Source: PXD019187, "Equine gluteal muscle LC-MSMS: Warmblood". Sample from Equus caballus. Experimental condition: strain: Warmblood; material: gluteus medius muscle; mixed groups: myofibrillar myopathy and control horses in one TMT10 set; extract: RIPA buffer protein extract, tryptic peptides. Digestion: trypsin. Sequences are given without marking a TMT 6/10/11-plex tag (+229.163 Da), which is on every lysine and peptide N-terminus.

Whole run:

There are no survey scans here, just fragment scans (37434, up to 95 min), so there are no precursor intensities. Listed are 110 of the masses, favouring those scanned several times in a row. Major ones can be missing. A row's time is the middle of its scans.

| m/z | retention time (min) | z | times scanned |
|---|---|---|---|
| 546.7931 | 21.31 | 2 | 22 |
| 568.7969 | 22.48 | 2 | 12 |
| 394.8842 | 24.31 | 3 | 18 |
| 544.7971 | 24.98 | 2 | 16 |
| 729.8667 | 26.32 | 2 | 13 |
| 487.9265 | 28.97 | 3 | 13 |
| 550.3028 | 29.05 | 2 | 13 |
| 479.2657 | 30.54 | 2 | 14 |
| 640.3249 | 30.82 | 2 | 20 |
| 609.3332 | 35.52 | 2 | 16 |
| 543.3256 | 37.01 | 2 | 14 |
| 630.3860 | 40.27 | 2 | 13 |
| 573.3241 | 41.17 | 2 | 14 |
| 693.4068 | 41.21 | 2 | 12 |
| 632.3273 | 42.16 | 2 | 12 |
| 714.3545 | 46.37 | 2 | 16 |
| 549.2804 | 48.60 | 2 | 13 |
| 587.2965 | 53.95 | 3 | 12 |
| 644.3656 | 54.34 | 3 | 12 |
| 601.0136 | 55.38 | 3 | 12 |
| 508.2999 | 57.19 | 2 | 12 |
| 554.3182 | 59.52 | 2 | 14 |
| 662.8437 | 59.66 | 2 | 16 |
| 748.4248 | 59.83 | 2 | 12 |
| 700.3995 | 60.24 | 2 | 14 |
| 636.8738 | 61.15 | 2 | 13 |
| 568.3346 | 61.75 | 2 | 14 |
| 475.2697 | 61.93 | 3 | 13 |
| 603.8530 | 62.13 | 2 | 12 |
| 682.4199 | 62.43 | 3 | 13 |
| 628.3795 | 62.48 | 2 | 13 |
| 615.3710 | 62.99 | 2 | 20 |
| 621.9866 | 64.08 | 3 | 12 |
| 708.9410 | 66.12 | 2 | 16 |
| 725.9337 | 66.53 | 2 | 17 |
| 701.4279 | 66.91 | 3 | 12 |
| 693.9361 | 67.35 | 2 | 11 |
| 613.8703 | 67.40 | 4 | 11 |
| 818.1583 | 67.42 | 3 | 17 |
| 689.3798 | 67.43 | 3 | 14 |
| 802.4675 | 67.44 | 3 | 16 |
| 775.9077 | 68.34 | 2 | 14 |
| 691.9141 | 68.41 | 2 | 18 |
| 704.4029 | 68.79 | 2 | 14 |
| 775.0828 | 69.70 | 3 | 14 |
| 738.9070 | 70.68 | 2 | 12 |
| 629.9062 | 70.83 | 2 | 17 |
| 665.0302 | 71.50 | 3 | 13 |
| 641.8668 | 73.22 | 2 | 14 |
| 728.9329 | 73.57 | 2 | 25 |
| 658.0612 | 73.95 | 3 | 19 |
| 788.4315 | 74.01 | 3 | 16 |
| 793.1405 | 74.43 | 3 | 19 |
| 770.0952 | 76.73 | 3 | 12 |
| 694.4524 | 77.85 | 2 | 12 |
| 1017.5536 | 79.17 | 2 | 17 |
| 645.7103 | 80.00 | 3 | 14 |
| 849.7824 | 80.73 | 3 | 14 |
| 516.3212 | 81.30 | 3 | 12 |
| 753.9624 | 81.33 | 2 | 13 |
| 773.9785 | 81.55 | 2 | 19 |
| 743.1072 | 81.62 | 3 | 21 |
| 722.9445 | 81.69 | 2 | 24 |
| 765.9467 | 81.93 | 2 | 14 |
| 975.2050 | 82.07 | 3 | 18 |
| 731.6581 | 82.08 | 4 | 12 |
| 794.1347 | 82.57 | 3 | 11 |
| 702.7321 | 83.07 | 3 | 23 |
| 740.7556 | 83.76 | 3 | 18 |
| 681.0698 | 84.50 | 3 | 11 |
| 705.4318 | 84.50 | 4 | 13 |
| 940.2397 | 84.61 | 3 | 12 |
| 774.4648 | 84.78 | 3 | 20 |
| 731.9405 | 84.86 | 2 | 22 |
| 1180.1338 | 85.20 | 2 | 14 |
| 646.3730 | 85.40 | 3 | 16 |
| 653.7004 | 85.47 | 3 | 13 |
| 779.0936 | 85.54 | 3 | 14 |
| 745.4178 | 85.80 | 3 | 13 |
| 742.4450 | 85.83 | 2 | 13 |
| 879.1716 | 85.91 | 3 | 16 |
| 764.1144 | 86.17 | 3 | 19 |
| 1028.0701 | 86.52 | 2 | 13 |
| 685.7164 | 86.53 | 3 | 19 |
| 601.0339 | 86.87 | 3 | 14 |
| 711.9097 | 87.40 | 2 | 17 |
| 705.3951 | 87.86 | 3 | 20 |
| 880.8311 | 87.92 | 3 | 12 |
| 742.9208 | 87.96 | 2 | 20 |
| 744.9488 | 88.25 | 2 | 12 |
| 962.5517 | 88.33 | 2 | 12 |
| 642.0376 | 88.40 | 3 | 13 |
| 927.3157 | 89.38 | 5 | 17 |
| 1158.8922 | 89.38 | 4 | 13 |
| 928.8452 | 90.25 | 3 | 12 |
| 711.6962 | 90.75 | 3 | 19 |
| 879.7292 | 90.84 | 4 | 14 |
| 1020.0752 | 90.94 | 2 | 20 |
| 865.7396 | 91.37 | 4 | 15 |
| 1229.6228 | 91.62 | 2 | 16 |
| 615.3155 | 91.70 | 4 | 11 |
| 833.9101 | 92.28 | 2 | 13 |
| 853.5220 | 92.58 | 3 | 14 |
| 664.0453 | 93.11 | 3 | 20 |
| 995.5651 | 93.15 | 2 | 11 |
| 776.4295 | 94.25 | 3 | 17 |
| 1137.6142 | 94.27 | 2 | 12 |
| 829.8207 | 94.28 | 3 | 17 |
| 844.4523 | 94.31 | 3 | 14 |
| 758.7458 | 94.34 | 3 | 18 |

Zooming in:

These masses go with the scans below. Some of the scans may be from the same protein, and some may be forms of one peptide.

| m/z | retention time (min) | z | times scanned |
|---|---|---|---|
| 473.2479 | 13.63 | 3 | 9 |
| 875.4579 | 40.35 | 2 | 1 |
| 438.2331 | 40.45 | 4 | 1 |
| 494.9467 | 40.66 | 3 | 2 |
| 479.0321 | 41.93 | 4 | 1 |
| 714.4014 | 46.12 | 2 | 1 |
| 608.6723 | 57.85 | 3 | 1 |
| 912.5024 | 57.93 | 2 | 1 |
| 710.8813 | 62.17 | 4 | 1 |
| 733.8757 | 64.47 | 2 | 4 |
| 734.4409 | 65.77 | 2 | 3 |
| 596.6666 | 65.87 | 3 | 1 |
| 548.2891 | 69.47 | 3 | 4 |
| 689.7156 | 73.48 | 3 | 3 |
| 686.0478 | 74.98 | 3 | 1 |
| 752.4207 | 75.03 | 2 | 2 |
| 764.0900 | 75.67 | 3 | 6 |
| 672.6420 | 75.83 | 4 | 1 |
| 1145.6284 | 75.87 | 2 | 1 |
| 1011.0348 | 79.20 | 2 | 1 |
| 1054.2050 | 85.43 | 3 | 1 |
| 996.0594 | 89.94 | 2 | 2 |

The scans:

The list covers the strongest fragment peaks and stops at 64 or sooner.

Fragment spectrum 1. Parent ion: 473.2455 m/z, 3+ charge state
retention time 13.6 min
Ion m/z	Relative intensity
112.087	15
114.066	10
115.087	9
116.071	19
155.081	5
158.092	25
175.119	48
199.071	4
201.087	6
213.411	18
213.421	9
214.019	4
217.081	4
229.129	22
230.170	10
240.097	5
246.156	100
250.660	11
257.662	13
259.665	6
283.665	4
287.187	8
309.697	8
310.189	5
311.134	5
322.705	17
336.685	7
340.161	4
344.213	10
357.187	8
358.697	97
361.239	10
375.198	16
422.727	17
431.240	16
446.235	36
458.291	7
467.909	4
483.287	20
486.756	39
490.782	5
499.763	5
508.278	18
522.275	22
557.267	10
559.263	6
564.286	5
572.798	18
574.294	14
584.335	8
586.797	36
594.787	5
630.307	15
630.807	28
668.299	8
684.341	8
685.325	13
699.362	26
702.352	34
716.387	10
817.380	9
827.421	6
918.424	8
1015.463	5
Top hit: DGGNQEVEIAR as its M+1 isotope (confidence 0.80); alternatively GERAGSGQPSSR (confidence 0.15)
The fragments do not clearly separate these candidates.
Source protein: cAMP-dependent protein kinase type II-alpha regulatory subunit (PRKAR2A, A0A3Q2GUY5), if the peptide is right
Peak assignments (best match):
m/z 246.156: y2+
m/z 358.697: y6++
m/z 175.119: y1+
m/z 699.362: y6-NH3+
m/z 158.092: y1-NH3+
m/z 229.129: y2-NH3+
m/z 422.727: y7++
m/z 431.240: a3+
m/z 112.087: imm(R-NH3)
m/z 716.387: y6+
m/z 230.170: tag ion
m/z 827.421: y7-NH3+

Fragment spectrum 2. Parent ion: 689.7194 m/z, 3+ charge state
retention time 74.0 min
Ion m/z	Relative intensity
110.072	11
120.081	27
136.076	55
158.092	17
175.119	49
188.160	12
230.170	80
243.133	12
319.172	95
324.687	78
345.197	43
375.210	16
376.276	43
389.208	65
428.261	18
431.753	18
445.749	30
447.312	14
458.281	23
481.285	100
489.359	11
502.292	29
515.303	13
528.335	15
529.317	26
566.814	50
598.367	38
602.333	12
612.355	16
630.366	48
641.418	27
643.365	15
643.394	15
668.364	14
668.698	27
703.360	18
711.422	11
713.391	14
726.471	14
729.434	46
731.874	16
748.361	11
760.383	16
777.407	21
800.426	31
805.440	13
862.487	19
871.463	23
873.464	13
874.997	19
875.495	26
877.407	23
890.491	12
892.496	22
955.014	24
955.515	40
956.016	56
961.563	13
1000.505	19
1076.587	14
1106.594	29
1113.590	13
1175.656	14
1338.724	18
Top hit: DLATVYVDAVKDSGR (confidence 0.99)
Source protein: Apolipoprotein A-I (APOA1, A0A9L0RR06)
Peak assignments:
m/z 481.285: y7++
m/z 319.172: y3+
m/z 230.170: tag ion
m/z 136.076: imm(Y)
m/z 175.119: y1+
m/z 630.366: b4+
m/z 729.434: b5+
m/z 345.197: b1+
m/z 1106.594: b8+
m/z 529.317: b3+
m/z 875.495: b12++ isotope
m/z 458.281: b2+
m/z 892.496: b6+
m/z 874.997: b12++
m/z 1338.724: y10+
m/z 158.092: y1-NH3+
m/z 612.355: b4-H2O+
m/z 643.394: internal DAVK
m/z 1076.587: y8+
m/z 1175.656: y9+
m/z 805.440: y13++
m/z 961.563: y7+
m/z 711.422: b5-H2O+

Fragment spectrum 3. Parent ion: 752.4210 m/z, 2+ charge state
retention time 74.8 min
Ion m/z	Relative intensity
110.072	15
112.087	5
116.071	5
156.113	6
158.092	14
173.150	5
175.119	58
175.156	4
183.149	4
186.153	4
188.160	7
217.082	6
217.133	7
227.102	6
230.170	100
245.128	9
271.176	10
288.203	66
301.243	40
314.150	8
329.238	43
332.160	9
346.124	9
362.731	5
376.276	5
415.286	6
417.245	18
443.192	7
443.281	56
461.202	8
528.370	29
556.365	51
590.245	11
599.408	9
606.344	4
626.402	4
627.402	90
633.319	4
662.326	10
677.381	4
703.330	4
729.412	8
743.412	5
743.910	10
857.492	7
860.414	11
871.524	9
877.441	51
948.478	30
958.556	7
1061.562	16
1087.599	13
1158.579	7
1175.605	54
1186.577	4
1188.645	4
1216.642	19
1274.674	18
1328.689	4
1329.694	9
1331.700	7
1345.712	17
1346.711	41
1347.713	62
Top hit: VNLAPFSEELR (confidence 0.99)
Source protein: Apolipoprotein A-I (APOA1, A0A9L0RR06)
Peak assignments:
m/z 230.170: tag ion
m/z 627.402: b4+
m/z 288.203: y2+
m/z 175.119: y1+
m/z 443.281: b2+
m/z 1175.605: y10+
m/z 556.365: b3+
m/z 877.441: y7+
m/z 329.238: b1+
m/z 301.243: a1+
m/z 948.478: y8+
m/z 528.370: a3+
m/z 1216.642: b9+
m/z 417.245: y3+
m/z 1061.562: y9+
m/z 158.092: y1-NH3+
m/z 1087.599: b8+
m/z 860.414: y7-NH3+
m/z 590.245: internal PFSEE
m/z 271.176: y2-NH3+
m/z 743.910: parent-NH3++
m/z 599.408: a4+
m/z 346.124: internal SEE
m/z 245.128: internal PF
m/z 871.524: b6+
m/z 332.160: internal PFS
m/z 314.150: internal PFS-H2O
m/z 461.202: internal PFSE
m/z 1158.579: y10-NH3+
m/z 217.133: internal PF-CO
m/z 958.556: b7+
m/z 217.082: internal SE
m/z 415.286: a2+
m/z 112.087: imm(R-NH3)
m/z 743.412: parent-H2O++
m/z 1188.645: a9+
m/z 633.319: y5+
m/z 703.330: internal PFSEEL

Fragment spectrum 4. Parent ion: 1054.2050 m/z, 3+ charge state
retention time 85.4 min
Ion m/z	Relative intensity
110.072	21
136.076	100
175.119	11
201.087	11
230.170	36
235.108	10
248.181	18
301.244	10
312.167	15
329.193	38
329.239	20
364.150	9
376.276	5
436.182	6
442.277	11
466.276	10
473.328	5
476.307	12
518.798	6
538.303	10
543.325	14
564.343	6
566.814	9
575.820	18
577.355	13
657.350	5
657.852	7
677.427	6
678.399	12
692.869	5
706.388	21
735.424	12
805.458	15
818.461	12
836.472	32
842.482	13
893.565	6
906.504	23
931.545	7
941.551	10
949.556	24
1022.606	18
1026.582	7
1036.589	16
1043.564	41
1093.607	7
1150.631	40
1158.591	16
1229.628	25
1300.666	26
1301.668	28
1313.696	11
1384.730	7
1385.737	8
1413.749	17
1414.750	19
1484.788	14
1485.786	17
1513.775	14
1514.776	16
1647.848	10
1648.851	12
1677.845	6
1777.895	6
Top hit: VFTTGTLSGGYAEYALAADHTVYTLPGR (confidence 0.99)
Source protein: Quinone oxidoreductase (CRYZ, F6WB51)
Peak assignments:
m/z 136.076: imm(Y)
m/z 1043.564: y9+
m/z 1150.631: b10+
m/z 329.193: y3+
m/z 230.170: tag ion
m/z 836.472: b6+
m/z 1301.668: y12+ isotope
m/z 1300.666: y12+
m/z 1229.628: y11+
m/z 949.556: b7+
m/z 906.504: y8+
m/z 706.388: y6+
m/z 110.072: imm(H)
m/z 329.239: b1+
m/z 1414.750: y13+ isotope
m/z 1413.749: y13+
m/z 1485.786: a13+
m/z 1514.776: b13+ isotope
m/z 1036.589: b8+
m/z 1158.591: y10+
m/z 312.167: y3-NH3+
m/z 805.458: y7+
m/z 1484.788: y14+
m/z 1513.775: b13+
m/z 543.325: y5+
m/z 577.355: b3+
m/z 735.424: b5+
m/z 678.399: b4+
m/z 1648.851: y15+ isotope
m/z 476.307: b2+
m/z 818.461: b6-H2O+
m/z 175.119: y1+
m/z 1313.696: b11+
m/z 201.087: internal AE
m/z 442.277: y4+
m/z 235.108: internal YA
m/z 1647.848: y15+
m/z 301.244: a1+
m/z 364.150: internal YAE
m/z 1385.737: b12+ isotope
m/z 1384.730: b12+
m/z 1093.607: b9+
m/z 931.545: b7-H2O+

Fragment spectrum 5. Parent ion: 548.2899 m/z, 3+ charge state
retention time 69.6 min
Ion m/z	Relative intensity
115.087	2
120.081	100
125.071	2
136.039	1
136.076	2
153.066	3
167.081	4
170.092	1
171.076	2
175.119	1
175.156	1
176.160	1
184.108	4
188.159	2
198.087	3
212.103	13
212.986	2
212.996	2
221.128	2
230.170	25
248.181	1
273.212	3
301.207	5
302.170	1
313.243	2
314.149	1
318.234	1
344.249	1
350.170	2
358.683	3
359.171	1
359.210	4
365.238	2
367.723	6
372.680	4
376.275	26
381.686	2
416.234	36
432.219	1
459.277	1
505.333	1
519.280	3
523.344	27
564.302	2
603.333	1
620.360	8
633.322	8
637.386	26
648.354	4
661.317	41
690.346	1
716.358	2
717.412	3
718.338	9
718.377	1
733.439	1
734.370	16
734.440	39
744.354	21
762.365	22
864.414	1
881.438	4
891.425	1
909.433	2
Top hit: ADMNTFPNFK (confidence 0.99)
Source protein: ATP synthase peripheral stalk subunit F6, mitochondrial (A0A9L0R3Z9)
Peak assignments:
m/z 120.081: imm(F)
m/z 661.317: b4+
m/z 734.440: y4+
m/z 416.234: b2+
m/z 523.344: y2+
m/z 637.386: y3+
m/z 376.275: y1+
m/z 230.170: tag ion
m/z 762.365: b5+
m/z 744.354: b5-H2O+
m/z 734.370: a5+
m/z 212.103: internal PN
m/z 620.360: y3-NH3+
m/z 633.322: a4+
m/z 367.723: y4++
m/z 301.207: b1+
m/z 881.438: a6+
m/z 359.210: y4-NH3++
m/z 184.108: internal PN-CO
m/z 717.412: y4-NH3+
m/z 519.280: a3+
m/z 273.212: a1+
m/z 909.433: b6+
m/z 891.425: b6-H2O+
m/z 359.171: internal FPN
m/z 505.333: y2-H2O+

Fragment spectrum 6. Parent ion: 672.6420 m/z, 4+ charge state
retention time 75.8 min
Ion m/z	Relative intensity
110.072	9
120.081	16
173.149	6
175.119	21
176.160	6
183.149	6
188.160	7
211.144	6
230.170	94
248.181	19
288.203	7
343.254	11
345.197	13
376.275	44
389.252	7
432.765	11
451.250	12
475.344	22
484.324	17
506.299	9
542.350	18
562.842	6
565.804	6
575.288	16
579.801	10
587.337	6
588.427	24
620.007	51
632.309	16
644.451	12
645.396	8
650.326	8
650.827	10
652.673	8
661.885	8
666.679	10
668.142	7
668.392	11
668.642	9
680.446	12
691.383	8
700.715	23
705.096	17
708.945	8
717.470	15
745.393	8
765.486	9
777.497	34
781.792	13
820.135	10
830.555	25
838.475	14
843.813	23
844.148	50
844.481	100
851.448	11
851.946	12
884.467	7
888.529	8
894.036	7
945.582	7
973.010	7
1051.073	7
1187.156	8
Top hit: DTEGLRQELNKDLELVK (confidence 0.99)
Source protein: Apolipoprotein A-I (APOA1, A0A9L0RR06)
Peak assignments:
m/z 230.170: tag ion
m/z 620.007: b12+++
m/z 376.275: y1+
m/z 830.555: y5+
m/z 588.427: y3+
m/z 700.715: b14+++
m/z 475.344: y2+
m/z 705.096: y14+++
m/z 575.288: b3+
m/z 632.309: b4+
m/z 717.470: y4+
m/z 781.792: y16+++
m/z 345.197: b1+
m/z 451.250: b6++
m/z 668.392: parent-NH3++++
m/z 579.801: b8++
m/z 668.642: parent-NH3++++ isotope
m/z 765.486: y9++
m/z 745.393: b5+
m/z 708.945: y8++
m/z 884.467: b6-NH3+
m/z 668.142: parent-H2O++++
m/z 894.036: y11++
m/z 945.582: y6+
m/z 587.337: internal NKD

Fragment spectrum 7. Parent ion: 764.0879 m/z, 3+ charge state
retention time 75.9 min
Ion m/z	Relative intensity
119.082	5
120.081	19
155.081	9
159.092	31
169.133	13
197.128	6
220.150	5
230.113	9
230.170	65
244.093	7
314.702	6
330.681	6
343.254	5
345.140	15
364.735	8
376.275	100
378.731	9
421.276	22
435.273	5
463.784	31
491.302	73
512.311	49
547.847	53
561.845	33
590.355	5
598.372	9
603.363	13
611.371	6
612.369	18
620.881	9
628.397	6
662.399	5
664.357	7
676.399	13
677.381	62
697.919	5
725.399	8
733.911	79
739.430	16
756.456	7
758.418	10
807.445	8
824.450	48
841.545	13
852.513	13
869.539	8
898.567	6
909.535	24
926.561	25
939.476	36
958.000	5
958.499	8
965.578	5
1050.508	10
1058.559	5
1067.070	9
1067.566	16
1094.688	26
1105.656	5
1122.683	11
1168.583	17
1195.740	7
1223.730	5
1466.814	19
Top hit: LREQLGPVTQDFWDK (confidence 0.99)
Source protein: Apolipoprotein A-I (APOA1, A0A9L0RR06)
Peak assignments:
m/z 376.275: y1+
m/z 733.911: b11++
m/z 491.302: y2+
m/z 230.170: tag ion
m/z 677.381: y3+
m/z 512.311: b7++
m/z 824.450: y4+
m/z 939.476: y5+
m/z 561.845: b8++
m/z 463.784: b6++
m/z 159.092: imm(W)
m/z 1094.688: a8+
m/z 926.561: b6+
m/z 909.535: b6-NH3+
m/z 1466.814: b11+
m/z 120.081: imm(F)
m/z 612.369: b9++
m/z 1168.583: y7+
m/z 739.430: b4-NH3+
m/z 345.140: internal TQD
m/z 841.545: a5+
m/z 852.513: b5-NH3+
m/z 603.363: b9-H2O++
m/z 676.399: b10++
m/z 169.133: internal PV-CO
m/z 1122.683: b8+
m/z 758.418: parent-NH3+++
m/z 1050.508: y6-NH3+
m/z 155.081: internal GP
m/z 230.113: internal TQ
m/z 378.731: b4++
m/z 958.499: b14++ isotope
m/z 807.445: b12++
m/z 869.539: b5+
m/z 725.399: b11-NH3++
m/z 1195.740: a9+
m/z 244.093: internal QD
m/z 756.456: b4+
m/z 197.128: internal PV
m/z 330.681: y3-NH3++
m/z 628.397: b3+
m/z 314.702: b3++
m/z 898.567: a6+
m/z 611.371: b3-NH3+
m/z 343.254: b1+
m/z 435.273: b5++
m/z 958.000: b14++
m/z 1223.730: b9+
m/z 1105.656: b8-NH3+

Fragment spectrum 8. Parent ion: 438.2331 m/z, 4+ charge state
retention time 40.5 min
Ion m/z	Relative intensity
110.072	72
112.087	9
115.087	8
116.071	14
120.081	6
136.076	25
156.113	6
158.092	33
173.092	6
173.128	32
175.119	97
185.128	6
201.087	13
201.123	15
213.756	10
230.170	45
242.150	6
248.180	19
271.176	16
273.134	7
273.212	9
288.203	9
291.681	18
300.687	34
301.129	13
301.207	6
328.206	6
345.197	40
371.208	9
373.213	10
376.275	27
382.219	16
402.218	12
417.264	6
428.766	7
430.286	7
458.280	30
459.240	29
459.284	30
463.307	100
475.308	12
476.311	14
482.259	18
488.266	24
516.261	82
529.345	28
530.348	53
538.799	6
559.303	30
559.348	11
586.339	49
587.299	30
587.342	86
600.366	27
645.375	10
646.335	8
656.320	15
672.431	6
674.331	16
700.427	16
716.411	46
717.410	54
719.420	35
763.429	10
Top hit: DGGGASLAEYHSK (confidence 0.99)
Source protein: Apolipoprotein A-I (APOA1, A0A9L0RR06)
Peak assignments:
m/z 463.307: y2+
m/z 516.261: b4+
m/z 110.072: imm(H)
m/z 230.170: tag ion
m/z 345.197: b1+
m/z 300.687: y3++
m/z 587.299: b5+
m/z 559.303: a5+
m/z 459.240: b3+
m/z 376.275: y1+
m/z 600.366: y3+
m/z 136.076: imm(Y)
m/z 488.266: a4+
m/z 482.259: y6++
m/z 291.681: y3-H2O++
m/z 382.219: y4++
m/z 674.331: b6+
m/z 656.320: b6-H2O+
m/z 402.218: b2+
m/z 763.429: y4+
m/z 373.213: y4-H2O++
m/z 646.335: a6+
m/z 538.799: y7++

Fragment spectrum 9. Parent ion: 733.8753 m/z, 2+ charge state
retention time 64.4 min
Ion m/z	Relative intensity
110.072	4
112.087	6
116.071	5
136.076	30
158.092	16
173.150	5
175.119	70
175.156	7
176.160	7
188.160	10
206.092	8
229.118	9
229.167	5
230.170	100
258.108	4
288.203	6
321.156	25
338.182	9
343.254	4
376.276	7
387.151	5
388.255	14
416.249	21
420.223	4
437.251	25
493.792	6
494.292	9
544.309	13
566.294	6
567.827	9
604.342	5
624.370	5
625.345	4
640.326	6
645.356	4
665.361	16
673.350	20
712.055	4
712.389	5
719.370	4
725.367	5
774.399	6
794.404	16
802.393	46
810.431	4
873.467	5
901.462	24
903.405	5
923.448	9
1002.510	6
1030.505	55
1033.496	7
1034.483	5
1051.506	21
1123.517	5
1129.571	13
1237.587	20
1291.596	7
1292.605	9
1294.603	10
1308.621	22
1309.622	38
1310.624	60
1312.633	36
Top hit: WQEEVEVYR (confidence 0.99)
Source protein: Apolipoprotein A-I (APOA1, A0A9L0RR06)
Peak assignments:
m/z 230.170: tag ion
m/z 175.119: y1+
m/z 1030.505: b6+
m/z 802.393: b4+
m/z 136.076: imm(Y)
m/z 321.156: y2-NH3+
m/z 437.251: y3+
m/z 901.462: b5+
m/z 1051.506: y8+
m/z 416.249: b1+
m/z 673.350: b3+
m/z 665.361: y5+
m/z 794.404: y6+
m/z 158.092: y1-NH3+
m/z 388.255: a1+
m/z 1129.571: b7+
m/z 544.309: b2+
m/z 923.448: y7+
m/z 229.118: internal EV
m/z 338.182: y2+
m/z 1033.496: y8-H2O+
m/z 112.087: imm(R-NH3)
m/z 774.399: a4+
m/z 1002.510: a6+
m/z 566.294: y4+
m/z 387.151: internal QEE
m/z 725.367: parent-NH3++
m/z 1034.483: y8-NH3+
m/z 873.467: a5+
m/z 258.108: internal QE
m/z 420.223: y3-NH3+
m/z 645.356: a3+

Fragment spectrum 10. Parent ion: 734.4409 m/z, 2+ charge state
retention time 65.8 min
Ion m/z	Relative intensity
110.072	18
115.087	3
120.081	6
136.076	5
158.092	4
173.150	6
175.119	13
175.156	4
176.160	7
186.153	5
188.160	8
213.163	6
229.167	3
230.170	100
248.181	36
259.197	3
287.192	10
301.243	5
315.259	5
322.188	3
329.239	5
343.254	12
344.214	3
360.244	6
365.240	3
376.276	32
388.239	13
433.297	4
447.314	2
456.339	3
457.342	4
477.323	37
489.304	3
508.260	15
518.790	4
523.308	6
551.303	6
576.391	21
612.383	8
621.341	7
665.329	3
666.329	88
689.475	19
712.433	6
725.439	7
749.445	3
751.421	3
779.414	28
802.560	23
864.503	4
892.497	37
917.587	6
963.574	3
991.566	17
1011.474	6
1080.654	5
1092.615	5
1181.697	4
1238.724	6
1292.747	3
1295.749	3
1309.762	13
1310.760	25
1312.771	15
Top hit: GTYDILVTK (confidence 0.99)
Source protein: cAMP-dependent protein kinase type II-alpha regulatory subunit (PRKAR2A, A0A3Q2GUY5)
Peak assignments:
m/z 230.170: tag ion
m/z 666.329: b4+
m/z 892.497: b6+
m/z 477.323: y2+
m/z 376.276: y1+
m/z 779.414: b5+
m/z 802.560: y5+
m/z 576.391: y3+
m/z 689.475: y4+
m/z 991.566: b7+
m/z 388.239: b2+
m/z 287.192: b1+
m/z 725.439: parent-H2O++
m/z 551.303: b3+
m/z 917.587: y6+
m/z 213.163: internal LV
m/z 360.244: a2+
m/z 523.308: a3+
m/z 1080.654: y7+
m/z 136.076: imm(Y)
m/z 1092.615: b8+
m/z 864.503: a6+
m/z 1181.697: y8+
m/z 259.197: a1+
m/z 751.421: a5+
m/z 963.574: a7+

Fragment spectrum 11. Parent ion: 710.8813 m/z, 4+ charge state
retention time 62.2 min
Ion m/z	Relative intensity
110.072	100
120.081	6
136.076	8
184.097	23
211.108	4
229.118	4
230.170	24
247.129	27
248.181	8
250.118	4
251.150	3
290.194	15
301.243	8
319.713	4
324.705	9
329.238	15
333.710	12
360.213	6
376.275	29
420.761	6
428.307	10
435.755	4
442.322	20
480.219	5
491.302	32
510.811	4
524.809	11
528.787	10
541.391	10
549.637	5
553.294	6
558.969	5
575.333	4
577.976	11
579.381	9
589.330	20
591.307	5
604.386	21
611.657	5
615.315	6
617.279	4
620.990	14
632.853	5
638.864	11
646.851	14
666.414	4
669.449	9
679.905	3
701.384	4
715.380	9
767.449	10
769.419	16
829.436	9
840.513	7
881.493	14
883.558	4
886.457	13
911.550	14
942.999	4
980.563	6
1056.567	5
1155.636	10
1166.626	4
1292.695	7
Top hit: VVLQNGAHEVFNHGEVNYIDK (confidence 0.99)
Source protein: Quinone oxidoreductase (CRYZ, F6WB51)
Peak assignments:
m/z 110.072: imm(H)
m/z 491.302: y2+
m/z 376.275: y1+
m/z 230.170: tag ion
m/z 604.386: y3+
m/z 589.330: b9++
m/z 769.419: b12++
m/z 329.238: b1+
m/z 911.550: b7+
m/z 620.990: b15+++
m/z 881.493: y5+
m/z 524.809: b8++
m/z 638.864: b10++
m/z 577.976: b14+++
m/z 767.449: y4+
m/z 428.307: b2+
m/z 541.391: b3+
m/z 829.436: b13-NH3++
m/z 669.449: b4+
m/z 136.076: imm(Y)
m/z 301.243: a1+
m/z 840.513: b6+
m/z 120.081: imm(F)
m/z 980.563: y6+
m/z 558.969: b13+++
m/z 229.118: internal EV
m/z 211.108: internal EV-H2O
m/z 883.558: a7+
m/z 1166.626: y8+

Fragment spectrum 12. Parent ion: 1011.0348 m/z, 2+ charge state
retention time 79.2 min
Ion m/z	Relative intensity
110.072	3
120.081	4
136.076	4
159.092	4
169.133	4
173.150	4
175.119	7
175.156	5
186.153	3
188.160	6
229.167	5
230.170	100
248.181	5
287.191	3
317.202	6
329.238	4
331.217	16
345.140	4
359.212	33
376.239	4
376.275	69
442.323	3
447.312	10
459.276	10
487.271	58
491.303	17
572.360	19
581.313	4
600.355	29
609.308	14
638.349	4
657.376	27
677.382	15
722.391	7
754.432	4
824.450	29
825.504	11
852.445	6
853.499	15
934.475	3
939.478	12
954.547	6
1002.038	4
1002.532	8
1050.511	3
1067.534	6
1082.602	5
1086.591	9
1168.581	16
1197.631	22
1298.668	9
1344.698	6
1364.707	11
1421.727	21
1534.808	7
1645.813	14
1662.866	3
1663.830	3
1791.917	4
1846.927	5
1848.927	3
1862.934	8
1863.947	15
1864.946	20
Against scan 7, this peptide measures about 269.19 Da lighter. Shared peaks include scan 7's y1+, y2+, y3+, y4+, y5+ and y7+. Shifted by that mass: scan 7's b3+ to 359.212 (b1+ here), b4+ to 487.271 (b2+ here), b5+ to 600.355 (b3+ here), b6+ to 657.376 (b4+ here), b8+ to 853.499 (b6+ here).
Top hit: EQLGPVTQDFWDK (confidence 0.99)
Source protein: Apolipoprotein A-I (APOA1, A0A9L0RR06)
Peak assignments:
m/z 230.170: tag ion
m/z 376.275: y1+
m/z 487.271: b2+
m/z 359.212: b1+
m/z 824.450: y4+
m/z 600.355: b3+
m/z 657.376: b4+
m/z 1197.631: b9+
m/z 1421.727: y10+
m/z 572.360: a3+
m/z 491.303: y2+
m/z 331.217: a1+
m/z 1168.581: y7+
m/z 677.382: y3+
m/z 853.499: b6+
m/z 1645.813: b12+
m/z 939.478: y5+
m/z 1364.707: y9+
m/z 825.504: a6+
m/z 459.276: a2+
m/z 1002.532: parent-NH3++
m/z 1534.808: y11+
m/z 1067.534: y6+
m/z 1344.698: b10+
m/z 954.547: b7+
m/z 1082.602: b8+
m/z 754.432: b5+
m/z 1002.038: parent-H2O++
m/z 120.081: imm(F)
m/z 345.140: internal TQD
m/z 159.092: imm(W)
m/z 1050.511: y6-NH3+
m/z 1662.866: y12+

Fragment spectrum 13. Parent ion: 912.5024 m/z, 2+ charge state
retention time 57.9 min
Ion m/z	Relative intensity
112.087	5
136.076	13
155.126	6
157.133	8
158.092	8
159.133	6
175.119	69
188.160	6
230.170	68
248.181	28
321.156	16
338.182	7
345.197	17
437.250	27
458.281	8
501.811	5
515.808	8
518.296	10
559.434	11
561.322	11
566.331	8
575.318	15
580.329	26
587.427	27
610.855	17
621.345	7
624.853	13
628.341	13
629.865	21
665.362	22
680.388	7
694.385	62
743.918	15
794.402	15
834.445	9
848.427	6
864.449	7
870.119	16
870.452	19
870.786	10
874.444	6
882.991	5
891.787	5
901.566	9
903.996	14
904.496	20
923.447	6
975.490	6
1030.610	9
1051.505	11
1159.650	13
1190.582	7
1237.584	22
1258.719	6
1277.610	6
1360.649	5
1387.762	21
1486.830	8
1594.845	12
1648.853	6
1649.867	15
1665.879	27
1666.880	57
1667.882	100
Against scan 9, this peptide measures about 357.25 Da heavier. The peaks in common include scan 9's y1+, y2+, y3+, y5+, y6+, y7+ and y8+. Moved by the same mass: that scan's b2+ to 901.566 (b3+ here), b3+ to 1030.610 (b4+ here), b4+ to 1159.650 (b5+ here), b5+ to 1258.719 (b6+ here), b6+ to 1387.762 (b7+ here).
Top hit: KWQEEVEVYR (confidence 0.99)
Source protein: Apolipoprotein A-I (APOA1, A0A9L0RR06)
Peak assignments:
m/z 175.119: y1+
m/z 230.170: tag ion
m/z 694.385: b7++
m/z 587.427: b1+
m/z 437.250: y3+
m/z 580.329: b5++
m/z 1237.584: y9+
m/z 665.362: y5+
m/z 629.865: b6++
m/z 1387.762: b7+
m/z 904.496: parent-NH3++ isotope
m/z 321.156: y2-NH3+
m/z 743.918: b8++
m/z 794.402: y6+
m/z 903.996: parent-NH3++
m/z 1159.650: b5+
m/z 136.076: imm(Y)
m/z 1051.505: y8+
m/z 559.434: a1+
m/z 1030.610: b4+
m/z 901.566: b3+
m/z 158.092: y1-NH3+
m/z 1486.830: b8+
m/z 338.182: y2+
m/z 621.345: b6-NH3++
m/z 1258.719: b6+
m/z 923.447: y7+
m/z 112.087: imm(R-NH3)

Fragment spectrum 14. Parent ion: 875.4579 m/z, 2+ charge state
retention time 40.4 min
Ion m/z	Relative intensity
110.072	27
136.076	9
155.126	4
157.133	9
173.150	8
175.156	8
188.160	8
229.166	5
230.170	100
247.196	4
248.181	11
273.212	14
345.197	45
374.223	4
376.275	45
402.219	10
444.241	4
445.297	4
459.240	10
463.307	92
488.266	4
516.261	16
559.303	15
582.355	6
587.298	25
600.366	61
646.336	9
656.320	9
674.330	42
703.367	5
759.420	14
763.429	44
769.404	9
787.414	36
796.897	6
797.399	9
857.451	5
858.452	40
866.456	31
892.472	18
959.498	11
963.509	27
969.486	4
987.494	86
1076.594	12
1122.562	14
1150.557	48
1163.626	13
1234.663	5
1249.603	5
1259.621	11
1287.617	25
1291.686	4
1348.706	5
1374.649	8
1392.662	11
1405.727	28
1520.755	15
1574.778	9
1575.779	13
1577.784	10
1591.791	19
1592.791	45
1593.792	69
The same neutral mass as scan 8, in a different charge state and at about the same time. Recurring here: scan 8's b3+, b4+, b5+, b6+, y1+, y2+, y3+ and y4+.
Top hit: DGGGASLAEYHSK (confidence 0.99)
Source protein: Apolipoprotein A-I (APOA1, A0A9L0RR06)
Peak assignments:
m/z 230.170: tag ion
m/z 463.307: y2+
m/z 987.494: b9+
m/z 600.366: y3+
m/z 1150.557: b10+
m/z 376.275: y1+
m/z 345.197: b1+
m/z 763.429: y4+
m/z 674.330: b6+
m/z 858.452: b8+
m/z 787.414: b7+
m/z 866.456: parent-H2O++
m/z 1405.727: y12+
m/z 963.509: y6+
m/z 110.072: imm(H)
m/z 587.298: b5+
m/z 1287.617: b11+
m/z 892.472: y5+
m/z 516.261: b4+
m/z 559.303: a5+
m/z 759.420: a7+
m/z 1122.562: a10+
m/z 1163.626: y8+
m/z 1076.594: y7+
m/z 1259.621: a11+
m/z 959.498: a9+
m/z 459.240: b3+
m/z 402.219: b2+
m/z 769.404: b7-H2O+
m/z 646.336: a6+
m/z 656.320: b6-H2O+
m/z 136.076: imm(Y)
m/z 1374.649: b12+
m/z 582.355: y3-H2O+
m/z 1234.663: y9+
m/z 703.367: y12++
m/z 1348.706: y11+
m/z 445.297: y2-H2O+
m/z 1291.686: y10+
m/z 969.486: b9-H2O+
m/z 374.223: a2+
m/z 488.266: a4+

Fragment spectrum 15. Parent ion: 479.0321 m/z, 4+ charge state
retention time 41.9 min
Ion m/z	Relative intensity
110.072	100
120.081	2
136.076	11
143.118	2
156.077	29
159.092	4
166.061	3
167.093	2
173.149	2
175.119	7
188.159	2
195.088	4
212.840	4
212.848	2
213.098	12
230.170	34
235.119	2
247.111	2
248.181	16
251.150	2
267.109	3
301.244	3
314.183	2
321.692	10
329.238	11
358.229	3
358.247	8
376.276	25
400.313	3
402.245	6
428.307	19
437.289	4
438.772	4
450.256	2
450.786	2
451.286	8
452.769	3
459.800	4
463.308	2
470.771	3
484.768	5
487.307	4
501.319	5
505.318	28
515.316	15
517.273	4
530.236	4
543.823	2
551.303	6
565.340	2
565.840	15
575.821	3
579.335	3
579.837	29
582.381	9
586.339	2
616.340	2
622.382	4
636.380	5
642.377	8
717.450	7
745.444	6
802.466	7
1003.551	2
Top hit: QKWQELHEK (confidence 0.99)
Source protein: Apolipoprotein A-I (APOA1, A0A9L0RR06)
Peak assignments:
m/z 110.072: imm(H)
m/z 230.170: tag ion
m/z 579.837: b5++
m/z 505.318: y2+
m/z 376.276: y1+
m/z 515.316: b4++
m/z 321.692: y3++
m/z 642.377: y3+
m/z 358.247: b2++
m/z 451.286: b3++
m/z 636.380: b6++
m/z 159.092: imm(W)
m/z 487.307: y2-H2O+
m/z 358.229: b1+
m/z 267.109: internal HE
m/z 251.150: internal LH

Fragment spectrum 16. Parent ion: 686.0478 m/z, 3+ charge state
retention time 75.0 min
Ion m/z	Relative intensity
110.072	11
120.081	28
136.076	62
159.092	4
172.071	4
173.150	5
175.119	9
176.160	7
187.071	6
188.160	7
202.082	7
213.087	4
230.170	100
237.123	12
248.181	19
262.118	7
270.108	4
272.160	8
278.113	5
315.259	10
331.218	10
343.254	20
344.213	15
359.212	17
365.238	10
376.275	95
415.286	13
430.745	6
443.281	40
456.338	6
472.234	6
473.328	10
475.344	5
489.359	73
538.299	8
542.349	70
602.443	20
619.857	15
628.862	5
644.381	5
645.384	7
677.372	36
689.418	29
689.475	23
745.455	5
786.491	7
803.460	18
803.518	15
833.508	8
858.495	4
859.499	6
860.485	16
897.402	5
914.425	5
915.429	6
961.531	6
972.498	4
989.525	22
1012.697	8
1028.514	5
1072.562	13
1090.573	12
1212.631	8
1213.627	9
Top hit: NVVFNGETYNSLIK (confidence 0.99)
Source protein: Leucine-rich PPR motif-containing protein, mitochondrial (LRPPRC, A0A9L0T6V8)
Peak assignments:
m/z 230.170: tag ion
m/z 376.275: y1+
m/z 489.359: y2+
m/z 542.349: b3+
m/z 136.076: imm(Y)
m/z 443.281: b2+
m/z 689.418: b4+
m/z 120.081: imm(F)
m/z 689.475: y4+
m/z 989.525: b7+
m/z 602.443: y3+
m/z 803.460: b5+
m/z 860.485: b6+
m/z 344.213: b1+
m/z 803.518: y5+
m/z 1072.562: b8-H2O+
m/z 415.286: a2+
m/z 1090.573: b8+
m/z 262.118: internal FN
m/z 202.082: internal NS
m/z 786.491: y5-NH3+
m/z 187.071: internal GE
m/z 961.531: a7+
m/z 278.113: internal YN
m/z 972.498: b7-NH3+
m/z 172.071: internal NG

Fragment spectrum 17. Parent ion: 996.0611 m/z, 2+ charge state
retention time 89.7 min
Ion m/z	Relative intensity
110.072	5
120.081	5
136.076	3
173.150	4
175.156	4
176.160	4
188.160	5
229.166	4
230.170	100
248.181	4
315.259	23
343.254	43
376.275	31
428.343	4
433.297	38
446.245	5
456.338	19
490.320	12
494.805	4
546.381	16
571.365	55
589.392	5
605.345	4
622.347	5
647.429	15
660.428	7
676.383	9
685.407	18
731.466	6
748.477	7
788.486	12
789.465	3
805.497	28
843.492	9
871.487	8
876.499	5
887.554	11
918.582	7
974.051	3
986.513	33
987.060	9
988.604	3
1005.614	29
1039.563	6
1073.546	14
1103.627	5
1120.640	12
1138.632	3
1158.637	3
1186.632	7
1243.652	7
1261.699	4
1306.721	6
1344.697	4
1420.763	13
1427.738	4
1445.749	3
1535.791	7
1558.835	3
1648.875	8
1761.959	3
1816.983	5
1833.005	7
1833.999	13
Top hit: LLDNWDSLGTTLGK (confidence 0.99)
Source protein: Apolipoprotein A-I (APOA1, A0A9L0RR06)
Peak assignments:
m/z 230.170: tag ion
m/z 571.365: b3+
m/z 343.254: b1+
m/z 433.297: y2+
m/z 986.513: b6+
m/z 376.275: y1+
m/z 1005.614: y8+
m/z 805.497: y6+
m/z 315.259: a1+
m/z 456.338: b2+
m/z 685.407: b4+
m/z 546.381: y3+
m/z 647.429: y4+
m/z 1073.546: b7+
m/z 1420.763: y11+
m/z 1120.640: y9+
m/z 843.492: a5+
m/z 987.060: parent-H2O++
m/z 1648.875: y13+
m/z 871.487: b5+
m/z 918.582: y7+
m/z 748.477: y5+
m/z 1243.652: b9+
m/z 1186.632: b8+
m/z 1535.791: y12+
m/z 1306.721: y10+
m/z 1344.697: b10+
m/z 1427.738: b11-H2O+
m/z 428.343: a2+
m/z 1445.749: b11+
m/z 1558.835: b12+
m/z 1158.637: a8+
Probable co-eluting peptide: IFVAAGVTDTGLTSSAEVYSIADNK (3+), giving b2+ 490.320, b3+ 589.392, y3+ 605.345, b4+ 660.428, y4+ 676.383, b5+ 731.466, b6+ 788.486, y5+ 789.465, y6+ 876.499, b7+ 887.554, b8+ 988.604, y7+ 1039.563, b9+ 1103.627, y8+ 1138.632, b11+ 1261.699

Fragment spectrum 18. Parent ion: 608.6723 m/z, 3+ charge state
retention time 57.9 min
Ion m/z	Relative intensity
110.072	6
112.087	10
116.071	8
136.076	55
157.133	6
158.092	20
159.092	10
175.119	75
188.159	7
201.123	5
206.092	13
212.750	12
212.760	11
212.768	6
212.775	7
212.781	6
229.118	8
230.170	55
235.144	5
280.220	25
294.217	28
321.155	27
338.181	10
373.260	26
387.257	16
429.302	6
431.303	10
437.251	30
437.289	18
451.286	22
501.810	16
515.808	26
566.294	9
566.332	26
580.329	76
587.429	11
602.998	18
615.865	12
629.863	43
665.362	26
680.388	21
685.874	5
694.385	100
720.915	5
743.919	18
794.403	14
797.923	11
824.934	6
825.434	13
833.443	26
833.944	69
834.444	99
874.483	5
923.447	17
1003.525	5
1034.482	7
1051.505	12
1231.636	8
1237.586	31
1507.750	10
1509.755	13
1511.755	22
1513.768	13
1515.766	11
The same neutral mass as scan 13, at another charge and at about the same time. Shared peaks include that scan's y1+, y2+, y3+, y5+, y6+, y7+, y8+ and y9+.
Top hit: KWQEEVEVYR (confidence 0.99)
Source protein: Apolipoprotein A-I (APOA1, A0A9L0RR06)
Peak assignments:
m/z 694.385: b7++
m/z 580.329: b5++
m/z 175.119: y1+
m/z 136.076: imm(Y)
m/z 230.170: tag ion
m/z 629.863: b6++
m/z 1237.586: y9+
m/z 437.251: y3+
m/z 294.217: b1++
m/z 321.155: y2-NH3+
m/z 515.808: b4++
m/z 665.362: y5+
m/z 451.286: b3++
m/z 158.092: y1-NH3+
m/z 602.998: parent-NH3+++
m/z 743.919: b8++
m/z 923.447: y7+
m/z 387.257: b2++
m/z 794.403: y6+
m/z 1051.505: y8+
m/z 587.429: b1+
m/z 338.181: y2+
m/z 159.092: imm(W)
m/z 112.087: imm(R-NH3)
m/z 566.294: y4+
m/z 229.118: internal EV
m/z 1034.482: y8-NH3+
m/z 685.874: b7-NH3++
m/z 201.123: internal EV-CO

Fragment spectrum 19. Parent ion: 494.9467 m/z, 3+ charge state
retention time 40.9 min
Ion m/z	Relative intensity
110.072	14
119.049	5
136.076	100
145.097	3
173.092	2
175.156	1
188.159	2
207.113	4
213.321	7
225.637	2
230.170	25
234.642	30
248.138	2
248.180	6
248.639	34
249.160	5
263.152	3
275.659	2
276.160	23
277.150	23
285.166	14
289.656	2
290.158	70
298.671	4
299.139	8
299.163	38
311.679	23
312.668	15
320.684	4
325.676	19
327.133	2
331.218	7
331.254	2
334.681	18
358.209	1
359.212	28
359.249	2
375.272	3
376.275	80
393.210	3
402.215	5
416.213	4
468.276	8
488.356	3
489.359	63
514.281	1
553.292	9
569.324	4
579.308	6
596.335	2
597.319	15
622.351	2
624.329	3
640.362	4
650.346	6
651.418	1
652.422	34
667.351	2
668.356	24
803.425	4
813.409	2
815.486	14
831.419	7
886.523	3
Top hit: EEPFVFEK (confidence 0.90)
Source protein: 1-phosphatidylinositol 4,5-bisphosphate phosphodiesterase (PLCB2, A0A5F5PVV9)
Peak assignments:
m/z 376.275: y1+
m/z 359.212: b1+
m/z 230.170: tag ion
m/z 331.218: a1+
m/z 831.419: b5+
m/z 359.249: y1-NH3+
m/z 813.409: b5-H2O+

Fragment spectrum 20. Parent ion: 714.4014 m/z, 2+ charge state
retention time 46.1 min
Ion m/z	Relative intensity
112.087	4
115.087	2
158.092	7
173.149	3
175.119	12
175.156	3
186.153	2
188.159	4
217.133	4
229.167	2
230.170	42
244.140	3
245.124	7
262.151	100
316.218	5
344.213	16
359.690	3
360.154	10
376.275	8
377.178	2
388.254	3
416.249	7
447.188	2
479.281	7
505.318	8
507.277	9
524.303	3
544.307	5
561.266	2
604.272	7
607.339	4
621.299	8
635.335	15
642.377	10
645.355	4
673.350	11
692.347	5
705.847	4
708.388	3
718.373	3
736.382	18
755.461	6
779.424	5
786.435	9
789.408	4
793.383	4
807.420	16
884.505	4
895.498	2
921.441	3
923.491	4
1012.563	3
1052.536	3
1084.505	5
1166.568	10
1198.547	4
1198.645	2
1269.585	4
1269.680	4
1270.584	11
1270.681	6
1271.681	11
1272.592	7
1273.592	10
Against scan 15, the neutral mass is about 485.31 Da lighter. The peaks in common include that scan's y1+, y2+ and y3+.
Top hit: WQELHEK (confidence 0.99)
Source protein: Apolipoprotein A-I (APOA1, A0A9L0RR06)
Peak assignments:
m/z 230.170: tag ion
m/z 673.350: b3+
m/z 642.377: y3+
m/z 786.435: b4+
m/z 376.275: y1+
m/z 505.318: y2+
m/z 416.249: b1+
m/z 755.461: y4+
m/z 544.307: b2+
m/z 884.505: y5+
m/z 923.491: b5+
m/z 645.355: a3+
m/z 1052.536: b6+
m/z 1012.563: y6+
m/z 388.254: a1+
m/z 895.498: a5+

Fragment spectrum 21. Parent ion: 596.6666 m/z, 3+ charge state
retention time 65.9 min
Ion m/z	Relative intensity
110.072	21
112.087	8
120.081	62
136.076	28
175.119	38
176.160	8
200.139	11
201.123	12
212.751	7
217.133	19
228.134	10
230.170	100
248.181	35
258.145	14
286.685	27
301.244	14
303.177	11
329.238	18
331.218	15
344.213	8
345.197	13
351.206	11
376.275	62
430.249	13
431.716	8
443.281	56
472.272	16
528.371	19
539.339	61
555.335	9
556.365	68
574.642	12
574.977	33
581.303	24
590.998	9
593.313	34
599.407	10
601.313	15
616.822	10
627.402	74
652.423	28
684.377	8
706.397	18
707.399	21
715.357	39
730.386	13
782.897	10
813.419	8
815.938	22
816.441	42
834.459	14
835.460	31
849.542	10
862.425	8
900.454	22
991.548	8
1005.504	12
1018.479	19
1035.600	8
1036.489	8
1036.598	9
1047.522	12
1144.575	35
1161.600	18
Relative to scan 3, this peptide measures about 284.15 Da heavier. Shared peaks include scan 3's b1+, b2+, b3+, b4+ and y1+. Moved by the same mass: scan 3's y7+ to 1161.600 (y9+ here).
Top hit: VNLAPFSEELRQR (confidence 0.99)
Source protein: Apolipoprotein A-I (APOA1, A0A9L0RR06)
Peak assignments:
m/z 230.170: tag ion
m/z 627.402: b4+
m/z 556.365: b3+
m/z 120.081: imm(F)
m/z 539.339: b3-NH3+
m/z 443.281: b2+
m/z 175.119: y1+
m/z 1144.575: y9-NH3+
m/z 286.685: y4++
m/z 581.303: y9++
m/z 900.454: y7-NH3+
m/z 528.371: a3+
m/z 1161.600: y9+
m/z 329.238: b1+
m/z 301.244: a1+
m/z 730.386: y12++
m/z 1047.522: y8-NH3+
m/z 351.206: y5++
m/z 200.139: internal NL-CO
m/z 303.177: y2+
m/z 228.134: internal NL
m/z 599.407: a4+
m/z 616.822: y10++
m/z 590.998: parent-NH3+++
m/z 555.335: y4-NH3+
m/z 813.419: y6-NH3+
m/z 112.087: imm(R-NH3)
m/z 684.377: y5-NH3+

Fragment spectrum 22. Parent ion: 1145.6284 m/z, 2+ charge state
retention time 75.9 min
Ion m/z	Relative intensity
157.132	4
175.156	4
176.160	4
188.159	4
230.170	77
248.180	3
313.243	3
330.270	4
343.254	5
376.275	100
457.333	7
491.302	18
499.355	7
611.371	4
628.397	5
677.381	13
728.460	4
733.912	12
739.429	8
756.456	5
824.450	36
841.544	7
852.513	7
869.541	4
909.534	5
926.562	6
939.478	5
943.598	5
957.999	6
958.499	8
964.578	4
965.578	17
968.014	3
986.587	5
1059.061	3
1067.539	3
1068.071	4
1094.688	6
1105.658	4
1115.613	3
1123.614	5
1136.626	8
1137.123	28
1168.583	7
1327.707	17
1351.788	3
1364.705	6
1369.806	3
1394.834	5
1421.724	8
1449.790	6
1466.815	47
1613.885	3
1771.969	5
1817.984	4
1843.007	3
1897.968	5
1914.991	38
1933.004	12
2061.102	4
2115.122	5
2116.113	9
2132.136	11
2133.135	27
The same neutral mass as scan 7, in a different charge state and at about the same time. Recurring here: scan 7's b11++, b14++, y1+, y2+, y3+, y4+, y5+ and y7+.
Top hit: LREQLGPVTQDFWDK (confidence 0.99)
Source protein: Apolipoprotein A-I (APOA1, A0A9L0RR06)
Peak assignments:
m/z 376.275: y1+
m/z 230.170: tag ion
m/z 1466.815: b11+
m/z 1914.991: b14+
m/z 824.450: y4+
m/z 1137.123: parent-NH3++
m/z 491.302: y2+
m/z 677.381: y3+
m/z 733.912: b11++
m/z 958.499: b14++ isotope
m/z 1136.626: parent-H2O++
m/z 739.429: b4-NH3+
m/z 1421.724: y10+
m/z 841.544: a5+
m/z 499.355: b2+
m/z 1168.583: y7+
m/z 852.513: b5-NH3+
m/z 957.999: b14++
m/z 1449.790: b11-NH3+
m/z 1364.705: y9+
m/z 926.562: b6+
m/z 628.397: b3+
m/z 1897.968: b14-NH3+
m/z 939.478: y5+
m/z 909.534: b6-NH3+
m/z 343.254: b1+
m/z 756.456: b4+
m/z 611.371: b3-NH3+
m/z 1105.658: b8-NH3+
m/z 869.541: b5+
m/z 728.460: a4+
m/z 1067.539: y6+
m/z 1613.885: b12+
m/z 1351.788: b10+

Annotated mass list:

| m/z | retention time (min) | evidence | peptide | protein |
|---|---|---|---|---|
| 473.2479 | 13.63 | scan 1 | DGGNQEVEIAR as its M+1 isotope (uncertain) | PRKAR2A, if the peptide is right |
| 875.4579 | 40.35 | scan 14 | DGGGASLAEYHSK | APOA1 |
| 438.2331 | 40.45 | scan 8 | DGGGASLAEYHSK | APOA1 |
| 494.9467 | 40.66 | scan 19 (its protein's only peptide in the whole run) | EEPFVFEK | PLCB2 (rests on one peptide) |
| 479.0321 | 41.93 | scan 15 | QKWQELHEK | APOA1 |
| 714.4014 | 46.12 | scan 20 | WQELHEK | APOA1 |
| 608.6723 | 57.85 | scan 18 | KWQEEVEVYR | APOA1 |
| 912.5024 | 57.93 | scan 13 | KWQEEVEVYR | APOA1 |
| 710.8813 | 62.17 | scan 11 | VVLQNGAHEVFNHGEVNYIDK | CRYZ |
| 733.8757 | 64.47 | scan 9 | WQEEVEVYR | APOA1 |
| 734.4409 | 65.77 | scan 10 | GTYDILVTK | PRKAR2A |
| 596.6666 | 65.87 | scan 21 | VNLAPFSEELRQR | APOA1 |
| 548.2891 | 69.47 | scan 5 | ADMNTFPNFK | ATP synthase peripheral stalk subunit F6, mitochondrial (A0A9L0R3Z9) |
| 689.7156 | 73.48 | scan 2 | DLATVYVDAVKDSGR | APOA1 |
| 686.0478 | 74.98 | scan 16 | NVVFNGETYNSLIK | LRPPRC |
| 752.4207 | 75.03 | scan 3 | VNLAPFSEELR | APOA1 |
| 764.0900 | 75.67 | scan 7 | LREQLGPVTQDFWDK | APOA1 |
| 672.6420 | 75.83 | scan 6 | DTEGLRQELNKDLELVK | APOA1 |
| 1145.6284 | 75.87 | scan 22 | LREQLGPVTQDFWDK | APOA1 |
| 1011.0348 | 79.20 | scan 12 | EQLGPVTQDFWDK | APOA1 |
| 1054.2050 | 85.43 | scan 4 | VFTTGTLSGGYAEYALAADHTVYTLPGR | CRYZ |
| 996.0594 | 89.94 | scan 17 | LLDNWDSLGTTLGK | APOA1 |

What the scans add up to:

- Scans 2, 3, 6, 7, 8, 9, 12, 13, 14, 15, 17, 18, 20, 21 and 22: 12 peptides of Apolipoprotein A-I (APOA1, A0A9L0RR06). These scans cover residues 36-50, 69-97, 101-117, 130-148, 169-181 and 191-203 of its 251 residues.
- Scans 4 and 11: 2 peptides of Quinone oxidoreductase (CRYZ, F6WB51). These scans cover residues 93-120 and 188-208 of its 329 residues.